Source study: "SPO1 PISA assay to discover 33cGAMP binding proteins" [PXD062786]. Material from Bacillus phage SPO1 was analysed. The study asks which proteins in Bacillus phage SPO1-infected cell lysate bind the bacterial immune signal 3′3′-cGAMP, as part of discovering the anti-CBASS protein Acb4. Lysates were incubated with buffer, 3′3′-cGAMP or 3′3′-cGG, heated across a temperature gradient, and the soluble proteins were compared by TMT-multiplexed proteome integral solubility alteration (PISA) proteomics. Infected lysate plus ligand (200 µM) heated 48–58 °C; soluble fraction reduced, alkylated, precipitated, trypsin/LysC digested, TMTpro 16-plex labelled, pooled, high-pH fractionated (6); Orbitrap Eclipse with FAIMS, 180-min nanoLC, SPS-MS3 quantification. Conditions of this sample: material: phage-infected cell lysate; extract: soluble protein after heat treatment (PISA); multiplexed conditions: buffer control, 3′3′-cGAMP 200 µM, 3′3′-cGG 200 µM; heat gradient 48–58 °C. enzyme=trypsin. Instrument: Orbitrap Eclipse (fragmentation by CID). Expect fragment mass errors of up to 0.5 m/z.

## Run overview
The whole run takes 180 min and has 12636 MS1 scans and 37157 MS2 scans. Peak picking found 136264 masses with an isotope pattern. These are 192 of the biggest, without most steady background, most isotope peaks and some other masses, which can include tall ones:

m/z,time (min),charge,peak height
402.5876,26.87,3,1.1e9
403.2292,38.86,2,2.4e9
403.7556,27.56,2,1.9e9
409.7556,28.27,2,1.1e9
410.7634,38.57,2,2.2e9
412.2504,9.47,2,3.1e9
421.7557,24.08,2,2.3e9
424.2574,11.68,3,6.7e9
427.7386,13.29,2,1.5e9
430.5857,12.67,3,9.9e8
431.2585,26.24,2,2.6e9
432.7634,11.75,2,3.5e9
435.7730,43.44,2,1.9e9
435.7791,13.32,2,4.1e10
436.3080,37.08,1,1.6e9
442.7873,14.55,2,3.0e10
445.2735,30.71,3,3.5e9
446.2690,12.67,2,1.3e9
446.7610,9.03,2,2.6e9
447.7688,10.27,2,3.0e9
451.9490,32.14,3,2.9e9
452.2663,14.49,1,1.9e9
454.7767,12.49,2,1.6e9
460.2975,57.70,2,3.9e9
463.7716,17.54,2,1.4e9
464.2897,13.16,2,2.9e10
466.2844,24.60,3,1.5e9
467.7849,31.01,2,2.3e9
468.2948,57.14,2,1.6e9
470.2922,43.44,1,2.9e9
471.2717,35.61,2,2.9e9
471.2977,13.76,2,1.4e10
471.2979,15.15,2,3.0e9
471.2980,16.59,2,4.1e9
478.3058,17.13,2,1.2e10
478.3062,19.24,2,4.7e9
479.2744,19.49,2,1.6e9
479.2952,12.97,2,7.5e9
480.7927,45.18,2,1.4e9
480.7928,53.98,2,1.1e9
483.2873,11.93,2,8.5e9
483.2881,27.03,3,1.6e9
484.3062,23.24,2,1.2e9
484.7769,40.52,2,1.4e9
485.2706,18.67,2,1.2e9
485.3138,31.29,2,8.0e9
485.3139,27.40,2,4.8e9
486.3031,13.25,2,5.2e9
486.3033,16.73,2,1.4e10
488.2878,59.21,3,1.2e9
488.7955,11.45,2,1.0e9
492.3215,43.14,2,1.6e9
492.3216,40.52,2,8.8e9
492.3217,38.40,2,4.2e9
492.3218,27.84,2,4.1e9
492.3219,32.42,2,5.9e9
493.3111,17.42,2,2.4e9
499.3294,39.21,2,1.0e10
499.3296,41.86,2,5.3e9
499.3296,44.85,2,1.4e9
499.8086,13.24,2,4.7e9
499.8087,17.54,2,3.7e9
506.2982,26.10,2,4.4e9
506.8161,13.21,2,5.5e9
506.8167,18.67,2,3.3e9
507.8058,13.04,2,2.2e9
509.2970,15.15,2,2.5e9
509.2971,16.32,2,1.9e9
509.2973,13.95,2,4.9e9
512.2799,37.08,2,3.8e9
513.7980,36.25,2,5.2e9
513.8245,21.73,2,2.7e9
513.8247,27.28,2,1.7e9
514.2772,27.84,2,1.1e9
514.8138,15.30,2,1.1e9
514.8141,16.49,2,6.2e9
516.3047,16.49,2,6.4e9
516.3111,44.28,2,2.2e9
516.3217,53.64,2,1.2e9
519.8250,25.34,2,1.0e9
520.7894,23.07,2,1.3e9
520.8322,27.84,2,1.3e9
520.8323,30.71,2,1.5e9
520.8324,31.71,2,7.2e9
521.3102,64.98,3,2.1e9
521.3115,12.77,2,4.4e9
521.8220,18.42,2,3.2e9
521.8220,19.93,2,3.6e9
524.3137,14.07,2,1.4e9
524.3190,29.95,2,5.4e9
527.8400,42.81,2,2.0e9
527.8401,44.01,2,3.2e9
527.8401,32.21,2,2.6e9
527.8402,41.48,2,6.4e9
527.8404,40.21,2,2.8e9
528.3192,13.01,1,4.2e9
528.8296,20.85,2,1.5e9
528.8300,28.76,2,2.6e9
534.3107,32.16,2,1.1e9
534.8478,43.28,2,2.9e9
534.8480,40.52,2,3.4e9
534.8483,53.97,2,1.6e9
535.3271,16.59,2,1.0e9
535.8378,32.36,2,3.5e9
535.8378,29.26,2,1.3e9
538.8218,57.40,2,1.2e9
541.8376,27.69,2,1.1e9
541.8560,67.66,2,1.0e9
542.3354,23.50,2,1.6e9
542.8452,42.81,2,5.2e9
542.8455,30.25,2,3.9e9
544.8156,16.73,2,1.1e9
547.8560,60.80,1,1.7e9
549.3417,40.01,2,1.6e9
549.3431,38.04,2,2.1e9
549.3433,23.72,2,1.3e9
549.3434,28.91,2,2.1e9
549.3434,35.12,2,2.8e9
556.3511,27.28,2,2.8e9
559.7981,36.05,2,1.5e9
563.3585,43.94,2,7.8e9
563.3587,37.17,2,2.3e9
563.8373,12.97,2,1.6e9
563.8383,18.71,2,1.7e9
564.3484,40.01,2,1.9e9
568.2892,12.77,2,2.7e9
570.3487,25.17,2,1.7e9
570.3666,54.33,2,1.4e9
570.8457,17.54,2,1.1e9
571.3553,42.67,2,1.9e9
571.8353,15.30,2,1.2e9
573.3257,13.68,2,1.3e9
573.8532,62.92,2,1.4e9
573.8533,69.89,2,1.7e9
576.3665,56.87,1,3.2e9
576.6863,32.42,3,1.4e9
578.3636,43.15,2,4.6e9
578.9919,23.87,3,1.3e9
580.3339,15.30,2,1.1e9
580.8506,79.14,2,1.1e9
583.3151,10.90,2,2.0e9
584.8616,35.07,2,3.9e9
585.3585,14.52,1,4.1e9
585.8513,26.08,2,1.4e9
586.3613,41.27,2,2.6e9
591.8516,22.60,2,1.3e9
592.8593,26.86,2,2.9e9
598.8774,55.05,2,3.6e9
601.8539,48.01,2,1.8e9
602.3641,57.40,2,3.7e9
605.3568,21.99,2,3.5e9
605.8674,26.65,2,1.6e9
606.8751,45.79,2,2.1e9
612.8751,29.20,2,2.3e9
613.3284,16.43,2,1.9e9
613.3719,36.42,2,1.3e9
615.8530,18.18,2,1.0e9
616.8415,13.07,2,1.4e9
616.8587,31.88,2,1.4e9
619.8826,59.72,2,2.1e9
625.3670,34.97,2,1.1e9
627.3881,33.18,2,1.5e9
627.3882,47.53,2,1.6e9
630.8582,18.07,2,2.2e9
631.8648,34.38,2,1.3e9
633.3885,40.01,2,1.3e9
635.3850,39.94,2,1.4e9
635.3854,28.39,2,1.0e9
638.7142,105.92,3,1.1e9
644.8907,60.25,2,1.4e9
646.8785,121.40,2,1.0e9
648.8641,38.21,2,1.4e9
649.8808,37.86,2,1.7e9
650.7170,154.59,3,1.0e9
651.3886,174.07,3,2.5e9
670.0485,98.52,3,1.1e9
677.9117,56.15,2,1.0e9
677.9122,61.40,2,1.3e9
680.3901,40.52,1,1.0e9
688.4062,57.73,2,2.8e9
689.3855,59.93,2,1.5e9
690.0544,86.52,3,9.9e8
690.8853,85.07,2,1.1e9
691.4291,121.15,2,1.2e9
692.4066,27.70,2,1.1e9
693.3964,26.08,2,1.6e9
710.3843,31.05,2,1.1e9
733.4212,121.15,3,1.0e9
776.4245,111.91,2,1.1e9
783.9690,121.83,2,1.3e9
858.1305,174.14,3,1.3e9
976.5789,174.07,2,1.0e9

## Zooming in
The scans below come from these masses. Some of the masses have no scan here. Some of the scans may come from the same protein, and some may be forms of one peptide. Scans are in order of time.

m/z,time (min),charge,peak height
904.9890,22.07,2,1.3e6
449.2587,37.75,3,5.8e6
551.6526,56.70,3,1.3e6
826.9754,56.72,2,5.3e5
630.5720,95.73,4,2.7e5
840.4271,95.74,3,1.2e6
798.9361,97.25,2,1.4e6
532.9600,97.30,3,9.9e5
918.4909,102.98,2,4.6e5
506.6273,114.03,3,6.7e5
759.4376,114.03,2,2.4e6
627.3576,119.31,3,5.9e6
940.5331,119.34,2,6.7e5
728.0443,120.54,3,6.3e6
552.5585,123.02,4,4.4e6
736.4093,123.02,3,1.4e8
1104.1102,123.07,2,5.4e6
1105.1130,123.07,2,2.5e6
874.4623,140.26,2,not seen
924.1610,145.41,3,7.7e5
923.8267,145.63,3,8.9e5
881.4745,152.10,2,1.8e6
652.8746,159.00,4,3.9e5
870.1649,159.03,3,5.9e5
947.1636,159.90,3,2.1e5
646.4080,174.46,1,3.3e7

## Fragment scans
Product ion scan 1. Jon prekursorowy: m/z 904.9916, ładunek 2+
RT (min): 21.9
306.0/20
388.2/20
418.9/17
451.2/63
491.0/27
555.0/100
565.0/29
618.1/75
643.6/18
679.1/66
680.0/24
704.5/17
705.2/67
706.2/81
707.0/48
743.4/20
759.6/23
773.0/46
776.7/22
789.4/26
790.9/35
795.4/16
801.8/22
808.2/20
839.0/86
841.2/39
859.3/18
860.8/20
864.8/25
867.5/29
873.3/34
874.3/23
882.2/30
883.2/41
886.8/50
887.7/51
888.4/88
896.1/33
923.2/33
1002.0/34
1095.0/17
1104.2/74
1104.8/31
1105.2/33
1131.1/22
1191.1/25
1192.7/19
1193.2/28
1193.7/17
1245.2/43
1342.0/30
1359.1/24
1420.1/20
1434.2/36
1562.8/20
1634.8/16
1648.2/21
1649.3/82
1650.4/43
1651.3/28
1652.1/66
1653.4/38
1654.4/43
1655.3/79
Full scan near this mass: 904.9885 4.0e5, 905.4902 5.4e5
Explained peaks: y1+ at 451.2; y2+ at 565.0; y3+ at 679.1; y4+ at 808.2; y7+ at 1104.2; b3+ at 618.1; b4+ at 705.2; b6+ at 873.3; p-H2O++ at 896.1; y3+ iso1 at 680.0; b6+ iso1 at 874.3
Proposed sequence: [TMTpro]-ANQSPAQENNK[TMTpro]
How sure: confident

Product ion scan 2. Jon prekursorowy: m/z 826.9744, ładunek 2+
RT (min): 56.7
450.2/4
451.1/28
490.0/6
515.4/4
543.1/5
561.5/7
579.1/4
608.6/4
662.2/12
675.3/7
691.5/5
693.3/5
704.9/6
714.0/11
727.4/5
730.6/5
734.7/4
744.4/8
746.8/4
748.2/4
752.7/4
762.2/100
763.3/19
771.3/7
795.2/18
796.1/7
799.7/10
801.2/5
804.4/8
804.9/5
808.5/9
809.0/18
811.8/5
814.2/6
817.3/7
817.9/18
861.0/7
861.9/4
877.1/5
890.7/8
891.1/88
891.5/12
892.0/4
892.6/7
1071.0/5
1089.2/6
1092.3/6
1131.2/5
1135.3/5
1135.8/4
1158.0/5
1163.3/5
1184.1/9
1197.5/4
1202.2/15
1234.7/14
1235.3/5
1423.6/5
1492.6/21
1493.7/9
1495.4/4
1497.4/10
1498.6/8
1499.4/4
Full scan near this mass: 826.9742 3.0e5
Explained peaks: y1+ at 451.1; y4+ at 762.2; y9+ at 1234.7; b2+ at 490.0; b4+ at 662.2; b6+ at 891.1; b8+ at 1089.2; y4-H2O+ at 744.4; b3-H2O+ at 543.1; a5+ at 748.2; p-H2O++ at 817.9; y4+ iso1 at 763.3
Proposed sequence: [TMTpro]-NAATNDPTIK[TMTpro]
How sure: confident

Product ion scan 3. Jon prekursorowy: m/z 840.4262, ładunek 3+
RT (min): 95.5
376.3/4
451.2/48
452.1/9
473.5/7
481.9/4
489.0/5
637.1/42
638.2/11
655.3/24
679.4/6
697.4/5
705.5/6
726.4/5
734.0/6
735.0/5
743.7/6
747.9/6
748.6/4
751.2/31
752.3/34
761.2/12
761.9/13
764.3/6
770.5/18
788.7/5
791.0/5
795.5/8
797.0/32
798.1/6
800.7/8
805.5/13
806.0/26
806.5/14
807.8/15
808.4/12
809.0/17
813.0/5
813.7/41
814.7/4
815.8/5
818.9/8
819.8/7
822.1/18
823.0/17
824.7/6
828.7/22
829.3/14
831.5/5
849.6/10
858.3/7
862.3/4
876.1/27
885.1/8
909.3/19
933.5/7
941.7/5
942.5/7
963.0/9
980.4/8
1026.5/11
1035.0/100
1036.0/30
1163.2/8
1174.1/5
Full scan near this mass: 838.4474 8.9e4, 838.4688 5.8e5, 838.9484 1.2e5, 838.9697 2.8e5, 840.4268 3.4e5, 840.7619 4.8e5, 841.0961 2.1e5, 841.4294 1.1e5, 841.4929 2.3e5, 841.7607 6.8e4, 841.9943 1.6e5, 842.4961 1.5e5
Explained peaks: y1+ at 451.2; y2+ at 637.1; y3+ at 751.2; y4+ at 822.1; y5+ at 909.3; y6+ at 980.4; y9++ at 679.4; y12++ at 829.3; b2+ at 489.0; b6+ at 862.3; b10++ at 655.3; b13++ at 806.0; b14++ at 849.6; b15++ at 885.1; b17++ at 1035.0; b12-H2O++ at 761.2; b13-H2O++ at 797.0; b12++ or y11-NH3++ at 770.5; y1+ iso1 at 452.1; y2+ iso1 at 638.2
Proposed sequence: [TMTpro]-ALSDGNTAQM[Oxidation]TEASANWK[TMTpro]
How sure: confident

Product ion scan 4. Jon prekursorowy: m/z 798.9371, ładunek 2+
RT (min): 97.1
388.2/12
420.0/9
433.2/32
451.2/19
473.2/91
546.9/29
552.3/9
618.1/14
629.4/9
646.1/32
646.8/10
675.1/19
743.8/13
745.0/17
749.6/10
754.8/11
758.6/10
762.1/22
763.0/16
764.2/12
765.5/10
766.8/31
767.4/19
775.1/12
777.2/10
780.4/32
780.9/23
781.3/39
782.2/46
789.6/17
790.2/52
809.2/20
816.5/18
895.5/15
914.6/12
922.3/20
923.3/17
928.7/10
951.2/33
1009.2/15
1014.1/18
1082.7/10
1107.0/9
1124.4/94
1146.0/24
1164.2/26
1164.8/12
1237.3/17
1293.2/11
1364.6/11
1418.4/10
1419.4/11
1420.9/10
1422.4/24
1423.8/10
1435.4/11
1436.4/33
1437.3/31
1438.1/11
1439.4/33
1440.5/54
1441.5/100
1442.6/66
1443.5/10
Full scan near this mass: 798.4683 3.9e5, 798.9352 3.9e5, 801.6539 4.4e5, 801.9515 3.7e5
Explained peaks: y4+ at 473.2; y6+ at 675.1; y8+ at 951.2; y10+ at 1164.2; b1+ at 433.2; b2+ at 546.9; b3+ at 646.1; b4+ at 809.2; b5+ at 922.3; b6+ at 1009.2; b7+ at 1124.4; b8+ at 1237.3; b10+ at 1422.4; a3+ at 618.1; p-H2O++ at 789.6
Proposed sequence: [TMTpro]-QNVYLSDLANR
How sure: confident

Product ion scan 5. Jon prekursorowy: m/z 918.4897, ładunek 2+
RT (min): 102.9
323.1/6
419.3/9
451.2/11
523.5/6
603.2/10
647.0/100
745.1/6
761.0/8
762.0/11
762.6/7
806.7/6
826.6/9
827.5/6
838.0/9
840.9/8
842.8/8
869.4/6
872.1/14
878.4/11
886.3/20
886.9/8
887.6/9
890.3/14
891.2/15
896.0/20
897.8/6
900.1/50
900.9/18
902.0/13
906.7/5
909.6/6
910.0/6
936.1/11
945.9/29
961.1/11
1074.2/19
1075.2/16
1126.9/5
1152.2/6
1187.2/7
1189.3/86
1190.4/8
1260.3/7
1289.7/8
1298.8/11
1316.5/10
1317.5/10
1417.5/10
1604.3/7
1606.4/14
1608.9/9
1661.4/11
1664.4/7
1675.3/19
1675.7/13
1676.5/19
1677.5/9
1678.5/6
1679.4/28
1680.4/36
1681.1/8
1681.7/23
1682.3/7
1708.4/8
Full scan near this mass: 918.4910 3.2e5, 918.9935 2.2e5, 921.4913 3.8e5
Explained peaks: y7+ at 647.0; y8+ at 762.0; y13+ at 1316.5; y14+ at 1417.5; b4+ at 761.0; b5+ at 890.3; b6+ at 961.1; b7+ at 1074.2; b8+ at 1189.3; b9+ at 1260.3; b10+ at 1317.5; b14+ at 1661.4; y8-NH3+ at 745.1; b5-H2O+ at 872.1; b8+ iso1 at 1190.4
Proposed sequence: [TMTpro]-NTLQEAIDAGGSTVR
How sure: confident

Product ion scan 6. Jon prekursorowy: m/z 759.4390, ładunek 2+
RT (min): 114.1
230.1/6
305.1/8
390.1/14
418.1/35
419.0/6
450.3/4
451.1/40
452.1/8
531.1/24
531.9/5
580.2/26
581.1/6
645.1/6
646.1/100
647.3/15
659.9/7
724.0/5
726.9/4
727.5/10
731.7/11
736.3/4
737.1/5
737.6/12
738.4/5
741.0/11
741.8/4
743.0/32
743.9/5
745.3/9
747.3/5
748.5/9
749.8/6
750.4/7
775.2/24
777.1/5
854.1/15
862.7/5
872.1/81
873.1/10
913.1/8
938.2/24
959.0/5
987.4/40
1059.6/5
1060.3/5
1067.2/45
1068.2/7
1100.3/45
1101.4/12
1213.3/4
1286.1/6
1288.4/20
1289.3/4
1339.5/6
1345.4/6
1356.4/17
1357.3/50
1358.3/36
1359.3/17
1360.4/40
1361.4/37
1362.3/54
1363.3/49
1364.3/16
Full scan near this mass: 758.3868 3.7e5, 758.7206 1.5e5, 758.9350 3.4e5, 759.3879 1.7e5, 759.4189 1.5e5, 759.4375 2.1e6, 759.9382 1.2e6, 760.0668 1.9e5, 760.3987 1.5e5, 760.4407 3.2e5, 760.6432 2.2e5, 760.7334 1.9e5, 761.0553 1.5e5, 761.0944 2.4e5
Explained peaks: y1+ at 451.1; y2+ at 580.2; y3+ at 743.0; y4+ at 872.1; y5+ at 987.4; y6+ at 1100.3; b1+ at 418.1; b2+ at 531.1; b3+ at 646.1; b4+ at 775.2; b5+ at 938.2; b6+ at 1067.2; y4-H2O+ at 854.1; a1+ at 390.1; a4+ at 747.3; p-H2O++ at 750.4; b1+ iso1 at 419.0; y1+ iso1 at 452.1; b2+ iso1 at 531.9; y2+ iso1 at 581.1; b3+ iso1 at 647.3; y3+ iso1 at 743.9; y4+ iso1 at 873.1; b6+ iso1 at 1068.2; y6+ iso1 at 1101.4
Proposed sequence: [TMTpro]-LLDEYEK[TMTpro]
How sure: confident

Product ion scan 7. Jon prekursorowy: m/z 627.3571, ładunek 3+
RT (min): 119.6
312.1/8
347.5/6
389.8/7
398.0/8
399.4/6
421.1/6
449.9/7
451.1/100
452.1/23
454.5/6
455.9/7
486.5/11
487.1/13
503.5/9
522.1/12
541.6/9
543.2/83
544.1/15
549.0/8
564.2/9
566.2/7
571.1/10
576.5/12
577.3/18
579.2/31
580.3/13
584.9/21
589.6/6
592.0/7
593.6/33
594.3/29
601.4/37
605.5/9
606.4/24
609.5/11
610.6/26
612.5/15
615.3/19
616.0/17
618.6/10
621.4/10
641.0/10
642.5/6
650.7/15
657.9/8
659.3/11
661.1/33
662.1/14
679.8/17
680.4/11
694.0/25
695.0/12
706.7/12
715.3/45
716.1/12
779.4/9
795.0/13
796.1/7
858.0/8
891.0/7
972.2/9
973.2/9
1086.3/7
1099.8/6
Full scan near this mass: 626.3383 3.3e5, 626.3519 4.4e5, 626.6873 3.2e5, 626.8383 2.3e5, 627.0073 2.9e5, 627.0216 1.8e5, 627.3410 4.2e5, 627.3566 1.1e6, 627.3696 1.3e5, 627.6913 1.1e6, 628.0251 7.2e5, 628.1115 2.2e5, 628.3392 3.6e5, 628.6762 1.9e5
Explained peaks: y1+ at 451.1; y2+ at 579.2; y3++ at 347.5; y4++ at 398.0; y5++ at 454.5; y8++ at 610.6; b4+ at 661.1; b7+ at 972.2; b7++ at 487.1; b8++ at 543.2; b9++ at 593.6; b11++ at 715.3; y9-H2O++ at 657.9; p-H2O+++ at 621.4; y1+ iso1 at 452.1; y2+ iso1 at 580.3; b4+ iso1 at 662.1
Proposed sequence: [TMTpro]-GADIPVDITDQK[TMTpro]
How sure: probable

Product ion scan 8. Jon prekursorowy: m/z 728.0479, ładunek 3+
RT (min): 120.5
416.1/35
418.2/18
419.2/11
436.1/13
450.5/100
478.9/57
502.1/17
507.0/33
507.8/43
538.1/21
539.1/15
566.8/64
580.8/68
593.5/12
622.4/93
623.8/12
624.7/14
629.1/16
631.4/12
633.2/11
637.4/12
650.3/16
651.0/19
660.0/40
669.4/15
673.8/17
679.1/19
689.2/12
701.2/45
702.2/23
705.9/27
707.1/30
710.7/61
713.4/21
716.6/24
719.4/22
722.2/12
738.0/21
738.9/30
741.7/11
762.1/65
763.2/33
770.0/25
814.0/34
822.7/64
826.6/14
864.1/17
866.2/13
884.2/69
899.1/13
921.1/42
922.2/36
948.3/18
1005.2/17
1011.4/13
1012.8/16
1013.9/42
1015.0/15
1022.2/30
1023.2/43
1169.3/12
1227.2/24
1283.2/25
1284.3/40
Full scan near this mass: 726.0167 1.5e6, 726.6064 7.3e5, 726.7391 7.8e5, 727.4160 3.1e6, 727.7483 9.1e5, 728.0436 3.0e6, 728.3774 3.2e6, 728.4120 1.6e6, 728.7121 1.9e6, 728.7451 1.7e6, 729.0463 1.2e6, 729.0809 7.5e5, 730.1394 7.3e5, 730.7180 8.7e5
Explained peaks: y3+ at 416.1; y6+ at 701.2; y7+ at 864.1; y8+ at 921.1; y9+ at 1022.2; y10+ at 1169.3; y12+ at 1283.2; y13++ at 710.7; b1+ at 418.2; b4+ at 633.2; b5+ at 762.1; b6+ at 899.1; b7++ at 478.9; b8++ at 507.0; b9++ at 580.8; b10++ at 631.4; b11++ at 660.0; b13++ at 770.0; b14++ at 826.6; b15++ at 884.2; p-H2O+++ at 722.2; y6+ iso1 at 702.2; b5+ iso1 at 763.2
Proposed sequence: [TMTpro]-LTGGEHGGFTGYGLDQLR
How sure: probable

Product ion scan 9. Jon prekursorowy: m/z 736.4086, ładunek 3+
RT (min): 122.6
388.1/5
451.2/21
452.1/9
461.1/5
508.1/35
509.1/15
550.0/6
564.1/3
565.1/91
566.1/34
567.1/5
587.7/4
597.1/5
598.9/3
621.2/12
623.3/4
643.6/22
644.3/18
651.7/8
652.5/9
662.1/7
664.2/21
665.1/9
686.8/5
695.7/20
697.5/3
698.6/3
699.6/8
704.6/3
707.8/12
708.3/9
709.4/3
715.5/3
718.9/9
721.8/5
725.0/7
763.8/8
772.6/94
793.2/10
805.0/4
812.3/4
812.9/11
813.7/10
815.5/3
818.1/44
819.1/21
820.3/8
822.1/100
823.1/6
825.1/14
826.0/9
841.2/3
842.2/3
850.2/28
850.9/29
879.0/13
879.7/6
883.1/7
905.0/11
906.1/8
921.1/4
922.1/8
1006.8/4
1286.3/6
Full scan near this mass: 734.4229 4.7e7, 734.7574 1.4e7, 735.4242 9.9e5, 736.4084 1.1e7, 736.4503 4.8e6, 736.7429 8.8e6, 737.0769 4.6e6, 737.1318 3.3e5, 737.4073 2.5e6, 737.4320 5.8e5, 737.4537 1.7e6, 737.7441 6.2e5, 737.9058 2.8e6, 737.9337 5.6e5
Explained peaks: y1+ at 451.2; y2+ at 508.1; y3+ at 565.1; y4+ at 664.2; y5+ at 793.2; y6++ at 461.1; y9++ at 623.3; y10++ at 651.7; y11++ at 695.7; b3+ at 662.1; b4+ at 718.9; b5+ at 818.1; b6+ at 905.0; b10+ at 1286.3; b10++ at 643.6; b11++ at 707.8; b12++ at 772.6; b13++ at 822.1; b14++ at 850.2; b15++ at 879.0; b13-H2O++ at 812.9; y2+ iso1 at 509.1; y3+ iso1 at 566.1; y4+ iso1 at 665.1; b5+ iso1 at 819.1; b6+ iso1 at 906.1
Proposed sequence: [TMTpro]-DLEGVSGPNLQEVGGK[TMTpro]
How sure: confident

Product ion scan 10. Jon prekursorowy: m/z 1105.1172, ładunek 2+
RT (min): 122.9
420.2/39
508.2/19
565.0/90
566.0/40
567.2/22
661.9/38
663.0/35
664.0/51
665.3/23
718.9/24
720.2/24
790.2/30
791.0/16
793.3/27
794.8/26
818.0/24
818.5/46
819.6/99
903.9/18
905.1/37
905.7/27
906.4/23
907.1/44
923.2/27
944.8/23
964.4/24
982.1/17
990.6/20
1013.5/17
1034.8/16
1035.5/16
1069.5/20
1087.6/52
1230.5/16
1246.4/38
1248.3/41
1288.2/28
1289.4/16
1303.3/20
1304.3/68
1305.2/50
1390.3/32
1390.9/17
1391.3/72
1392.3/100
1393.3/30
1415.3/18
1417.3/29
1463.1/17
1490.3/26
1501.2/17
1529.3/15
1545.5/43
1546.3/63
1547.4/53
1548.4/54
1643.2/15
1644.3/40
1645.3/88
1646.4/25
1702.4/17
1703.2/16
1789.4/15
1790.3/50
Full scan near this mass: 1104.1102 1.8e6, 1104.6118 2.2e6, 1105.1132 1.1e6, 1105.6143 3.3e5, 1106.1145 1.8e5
Explained peaks: y2+ at 508.2; y3+ at 565.0; y4+ at 664.0; y5+ at 793.3; y13+ at 1545.5; b3+ at 661.9; b5+ at 818.0; b6+ at 905.1; a5+ at 790.2; y3+ iso1 at 566.0
Proposed sequence: [TMTpro]-DLEGVSGPNLQEVGGK[TMTpro] as its M+2 isotope
How sure: possible
Other possibilities: [TMTpro]-DLEGVSGPN[Deamidated]LQEVGGK[TMTpro] as its M+1 isotope, possible; [TMTpro]-DLEGVSGPNLQ[Deamidated]EVGGK[TMTpro] as its M+1 isotope, unlikely
A deamidated peptide is hard to tell from a heavier isotope of the unmodified one.

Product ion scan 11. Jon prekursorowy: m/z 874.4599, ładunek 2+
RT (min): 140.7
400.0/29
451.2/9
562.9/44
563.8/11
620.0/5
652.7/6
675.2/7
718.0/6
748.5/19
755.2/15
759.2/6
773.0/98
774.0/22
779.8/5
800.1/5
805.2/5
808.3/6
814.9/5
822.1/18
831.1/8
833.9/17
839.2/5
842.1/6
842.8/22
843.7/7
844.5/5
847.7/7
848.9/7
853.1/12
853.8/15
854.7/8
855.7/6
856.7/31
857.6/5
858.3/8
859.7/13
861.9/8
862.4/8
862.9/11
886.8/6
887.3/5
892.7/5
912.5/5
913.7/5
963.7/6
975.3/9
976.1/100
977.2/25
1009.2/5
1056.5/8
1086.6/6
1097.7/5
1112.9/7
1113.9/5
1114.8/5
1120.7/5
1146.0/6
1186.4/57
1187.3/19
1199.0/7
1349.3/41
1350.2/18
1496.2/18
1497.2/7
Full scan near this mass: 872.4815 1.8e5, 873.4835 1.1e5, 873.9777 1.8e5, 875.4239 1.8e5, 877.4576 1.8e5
Explained peaks: nothing assigned
Proposed sequence: no reliable match

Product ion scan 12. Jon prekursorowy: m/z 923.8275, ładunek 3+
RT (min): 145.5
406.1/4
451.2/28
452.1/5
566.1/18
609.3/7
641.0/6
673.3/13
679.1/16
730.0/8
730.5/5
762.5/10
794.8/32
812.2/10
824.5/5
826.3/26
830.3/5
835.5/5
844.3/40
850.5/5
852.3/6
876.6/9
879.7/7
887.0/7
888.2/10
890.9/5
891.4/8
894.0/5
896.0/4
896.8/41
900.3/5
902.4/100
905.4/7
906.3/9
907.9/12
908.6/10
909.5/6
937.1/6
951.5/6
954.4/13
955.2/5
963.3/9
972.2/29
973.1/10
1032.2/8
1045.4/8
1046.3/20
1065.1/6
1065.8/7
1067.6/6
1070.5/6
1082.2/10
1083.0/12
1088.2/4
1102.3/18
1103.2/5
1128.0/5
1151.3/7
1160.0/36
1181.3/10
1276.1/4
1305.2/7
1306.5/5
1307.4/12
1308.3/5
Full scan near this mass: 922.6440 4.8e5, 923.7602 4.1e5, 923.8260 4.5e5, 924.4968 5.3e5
Explained peaks: y1+ at 451.2; y2+ at 566.1; y3+ at 679.1; y4+ at 826.3; y5+ at 954.4; y6+ at 1082.2; y7+ at 1181.3; b1+ at 406.1; b5+ at 850.5; b8++ at 609.3; b9++ at 673.3; b10++ at 730.0; b11++ at 794.8; b12++ at 844.3; b13++ at 908.6; b14++ at 972.2; b15++ at 1046.3; b16++ at 1102.3; b17++ at 1160.0; b7-H2O+ at 1070.5; b14-H2O++ at 963.3; y1+ iso1 at 452.1
Proposed sequence: [TMTpro]-TVVM[Oxidation]VTHEQNEVQQFLDK[TMTpro]
How sure: confident

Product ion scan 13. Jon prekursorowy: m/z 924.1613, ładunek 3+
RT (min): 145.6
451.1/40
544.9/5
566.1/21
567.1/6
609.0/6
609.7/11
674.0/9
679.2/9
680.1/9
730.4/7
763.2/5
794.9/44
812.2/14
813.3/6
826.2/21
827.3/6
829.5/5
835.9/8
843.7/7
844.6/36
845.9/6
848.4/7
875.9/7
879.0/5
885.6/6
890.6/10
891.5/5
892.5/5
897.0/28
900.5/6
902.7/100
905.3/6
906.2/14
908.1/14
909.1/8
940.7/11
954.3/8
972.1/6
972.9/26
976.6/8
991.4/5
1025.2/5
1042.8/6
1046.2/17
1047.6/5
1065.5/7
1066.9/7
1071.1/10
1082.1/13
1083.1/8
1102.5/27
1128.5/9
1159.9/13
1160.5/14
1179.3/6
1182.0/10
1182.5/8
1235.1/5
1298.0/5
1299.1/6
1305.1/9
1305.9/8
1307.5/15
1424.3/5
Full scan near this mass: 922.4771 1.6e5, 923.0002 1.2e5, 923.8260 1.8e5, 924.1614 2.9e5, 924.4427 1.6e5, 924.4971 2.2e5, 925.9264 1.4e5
Explained peaks: y1+ at 451.1; y2+ at 566.1; y3+ at 679.2; y4+ at 826.2; y5+ at 954.3; y17++ at 1182.5; b10++ at 730.4; b11++ at 794.9; b12++ at 844.6; b13++ at 908.1; b14++ at 972.9; b15++ at 1046.2; b16++ at 1102.5; b17++ at 1160.5; y2+ iso1 at 567.1; y4+ iso1 at 827.3
Proposed sequence: [TMTpro]-TVVM[Oxidation]VTHEQNEVQQFLDK[TMTpro] as its M+1 isotope
How sure: confident

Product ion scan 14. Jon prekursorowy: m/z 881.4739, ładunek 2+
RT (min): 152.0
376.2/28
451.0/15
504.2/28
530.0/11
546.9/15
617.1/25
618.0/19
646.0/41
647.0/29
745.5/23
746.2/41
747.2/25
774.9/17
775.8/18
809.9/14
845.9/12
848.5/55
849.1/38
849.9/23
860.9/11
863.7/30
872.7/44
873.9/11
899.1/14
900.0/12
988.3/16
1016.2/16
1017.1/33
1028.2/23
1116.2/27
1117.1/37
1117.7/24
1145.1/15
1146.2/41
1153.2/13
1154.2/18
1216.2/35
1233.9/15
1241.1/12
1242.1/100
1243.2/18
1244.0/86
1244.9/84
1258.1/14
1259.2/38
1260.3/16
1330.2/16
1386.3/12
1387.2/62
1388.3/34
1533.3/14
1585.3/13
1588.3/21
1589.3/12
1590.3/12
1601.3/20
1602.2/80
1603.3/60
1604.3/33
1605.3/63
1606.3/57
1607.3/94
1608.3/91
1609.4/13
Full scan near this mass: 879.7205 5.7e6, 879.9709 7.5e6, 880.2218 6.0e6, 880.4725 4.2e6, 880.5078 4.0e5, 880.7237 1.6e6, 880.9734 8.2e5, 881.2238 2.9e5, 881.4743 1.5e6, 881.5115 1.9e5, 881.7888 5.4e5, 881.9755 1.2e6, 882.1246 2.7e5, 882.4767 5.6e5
Explained peaks: y4+ at 546.9; y5+ at 646.0; b1+ at 376.2; b3+ at 504.2; b4+ at 617.1; b5+ at 746.2; p-H2O++ at 872.7; b5+ iso1 at 747.2
Proposed sequence: [TMTpro]-AGAIEQLEVWGER
How sure: probable

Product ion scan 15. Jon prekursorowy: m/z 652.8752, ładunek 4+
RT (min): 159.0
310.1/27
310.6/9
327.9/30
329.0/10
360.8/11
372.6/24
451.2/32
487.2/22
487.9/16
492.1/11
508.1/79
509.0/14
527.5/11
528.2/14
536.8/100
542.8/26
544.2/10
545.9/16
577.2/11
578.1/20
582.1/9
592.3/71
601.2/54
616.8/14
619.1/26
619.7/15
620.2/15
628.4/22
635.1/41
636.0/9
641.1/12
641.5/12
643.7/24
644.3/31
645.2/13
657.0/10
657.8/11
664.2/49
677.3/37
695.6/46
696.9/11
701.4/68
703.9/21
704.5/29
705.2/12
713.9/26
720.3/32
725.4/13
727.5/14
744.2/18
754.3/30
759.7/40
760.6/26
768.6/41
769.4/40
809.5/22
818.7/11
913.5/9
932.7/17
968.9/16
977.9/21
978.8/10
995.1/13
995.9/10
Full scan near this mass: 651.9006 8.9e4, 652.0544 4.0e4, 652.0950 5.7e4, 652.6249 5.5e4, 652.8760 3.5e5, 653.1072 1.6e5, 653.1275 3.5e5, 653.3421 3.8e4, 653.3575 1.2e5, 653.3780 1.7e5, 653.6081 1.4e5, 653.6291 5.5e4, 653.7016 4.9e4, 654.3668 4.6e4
Explained peaks: y1+ at 451.2; y4+ at 720.3; y4++ at 360.8; y11++ at 704.5; y12++ at 768.6; y13++ at 818.7; b3-H2O+ at 528.2; y3-H2O+ or b9++ at 601.2
Proposed sequence: [TMTpro]-GAIVVNDVEPYTVVAGTPAK[TMTpro]
How sure: probable

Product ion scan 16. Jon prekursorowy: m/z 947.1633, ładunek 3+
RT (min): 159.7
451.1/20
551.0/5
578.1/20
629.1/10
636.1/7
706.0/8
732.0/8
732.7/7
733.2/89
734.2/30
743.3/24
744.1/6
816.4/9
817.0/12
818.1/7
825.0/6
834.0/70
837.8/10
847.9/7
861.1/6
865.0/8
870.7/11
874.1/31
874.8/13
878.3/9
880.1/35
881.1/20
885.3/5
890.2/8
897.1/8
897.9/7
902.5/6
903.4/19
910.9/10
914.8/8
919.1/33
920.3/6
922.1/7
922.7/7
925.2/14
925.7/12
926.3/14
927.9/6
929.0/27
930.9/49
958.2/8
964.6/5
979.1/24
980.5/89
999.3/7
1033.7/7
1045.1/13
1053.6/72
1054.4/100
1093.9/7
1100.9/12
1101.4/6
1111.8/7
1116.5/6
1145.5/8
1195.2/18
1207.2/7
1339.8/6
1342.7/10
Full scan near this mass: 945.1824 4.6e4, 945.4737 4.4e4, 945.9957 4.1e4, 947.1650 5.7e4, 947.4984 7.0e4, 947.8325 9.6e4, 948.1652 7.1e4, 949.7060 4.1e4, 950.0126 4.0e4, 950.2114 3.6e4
Explained peaks: y1+ at 451.1; y3+ at 636.1; y4+ at 733.2; y5+ at 880.1; y6+ at 979.1; b8+ at 1101.4; b8++ at 551.0; b10++ at 629.1; b12++ at 743.3; b13++ at 817.0; b14++ at 874.1; b15++ at 930.9; b16++ at 980.5; b17++ at 1054.4; a7+ at 958.2; b20++ or y19-H2O++ at 1195.2; y4+ iso1 at 734.2; y5+ iso1 at 881.1
Proposed sequence: [TMTpro]-AGHITSDDGVLDFDIVM[Oxidation]PNAK[TMTpro]
How sure: confident

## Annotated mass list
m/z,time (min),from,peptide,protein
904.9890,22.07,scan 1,[TMTpro]-ANQSPAQENNK[TMTpro],-
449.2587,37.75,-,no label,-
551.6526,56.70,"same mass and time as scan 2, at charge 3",[TMTpro]-NAATNDPTIK[TMTpro],Gp36.2 (B6V2H4)
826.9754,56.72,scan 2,[TMTpro]-NAATNDPTIK[TMTpro],Gp36.2 (B6V2H4)
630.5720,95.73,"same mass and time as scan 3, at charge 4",[TMTpro]-ALSDGNTAQM[Oxidation]TEASANWK[TMTpro],-
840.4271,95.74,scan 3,[TMTpro]-ALSDGNTAQM[Oxidation]TEASANWK[TMTpro],-
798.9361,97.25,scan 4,[TMTpro]-QNVYLSDLANR,-
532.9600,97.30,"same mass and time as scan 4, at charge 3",[TMTpro]-QNVYLSDLANR,-
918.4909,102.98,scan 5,[TMTpro]-NTLQEAIDAGGSTVR,-
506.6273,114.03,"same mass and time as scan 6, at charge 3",[TMTpro]-LLDEYEK[TMTpro],Gp36.2 (B6V2H4)
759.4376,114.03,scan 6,[TMTpro]-LLDEYEK[TMTpro],Gp36.2 (B6V2H4)
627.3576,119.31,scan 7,[TMTpro]-GADIPVDITDQK[TMTpro],-
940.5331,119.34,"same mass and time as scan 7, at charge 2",[TMTpro]-GADIPVDITDQK[TMTpro],-
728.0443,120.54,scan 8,[TMTpro]-LTGGEHGGFTGYGLDQLR,Gp36.2 (B6V2H4)
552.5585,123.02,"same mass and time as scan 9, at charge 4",[TMTpro]-DLEGVSGPNLQEVGGK[TMTpro],-
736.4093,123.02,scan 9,[TMTpro]-DLEGVSGPNLQEVGGK[TMTpro],-
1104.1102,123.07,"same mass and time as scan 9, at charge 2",[TMTpro]-DLEGVSGPNLQEVGGK[TMTpro],-
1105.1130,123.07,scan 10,[TMTpro]-DLEGVSGPNLQEVGGK[TMTpro] as its M+2 isotope (uncertain),-
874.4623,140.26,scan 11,no label,-
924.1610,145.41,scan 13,[TMTpro]-TVVM[Oxidation]VTHEQNEVQQFLDK[TMTpro] as its M+1 isotope,-
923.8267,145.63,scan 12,[TMTpro]-TVVM[Oxidation]VTHEQNEVQQFLDK[TMTpro],-
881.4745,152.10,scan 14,[TMTpro]-AGAIEQLEVWGER,-
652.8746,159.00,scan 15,[TMTpro]-GAIVVNDVEPYTVVAGTPAK[TMTpro],-
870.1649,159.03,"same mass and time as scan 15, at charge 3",[TMTpro]-GAIVVNDVEPYTVVAGTPAK[TMTpro],-
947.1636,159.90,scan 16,[TMTpro]-AGHITSDDGVLDFDIVM[Oxidation]PNAK[TMTpro],-
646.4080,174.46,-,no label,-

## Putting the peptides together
- Scans 2, 6 and 8: 3 peptides of Gp36.2 (36.2, B6V2H4). These scans cover residues 115-124, 138-155 and 200-206 of its 226 residues.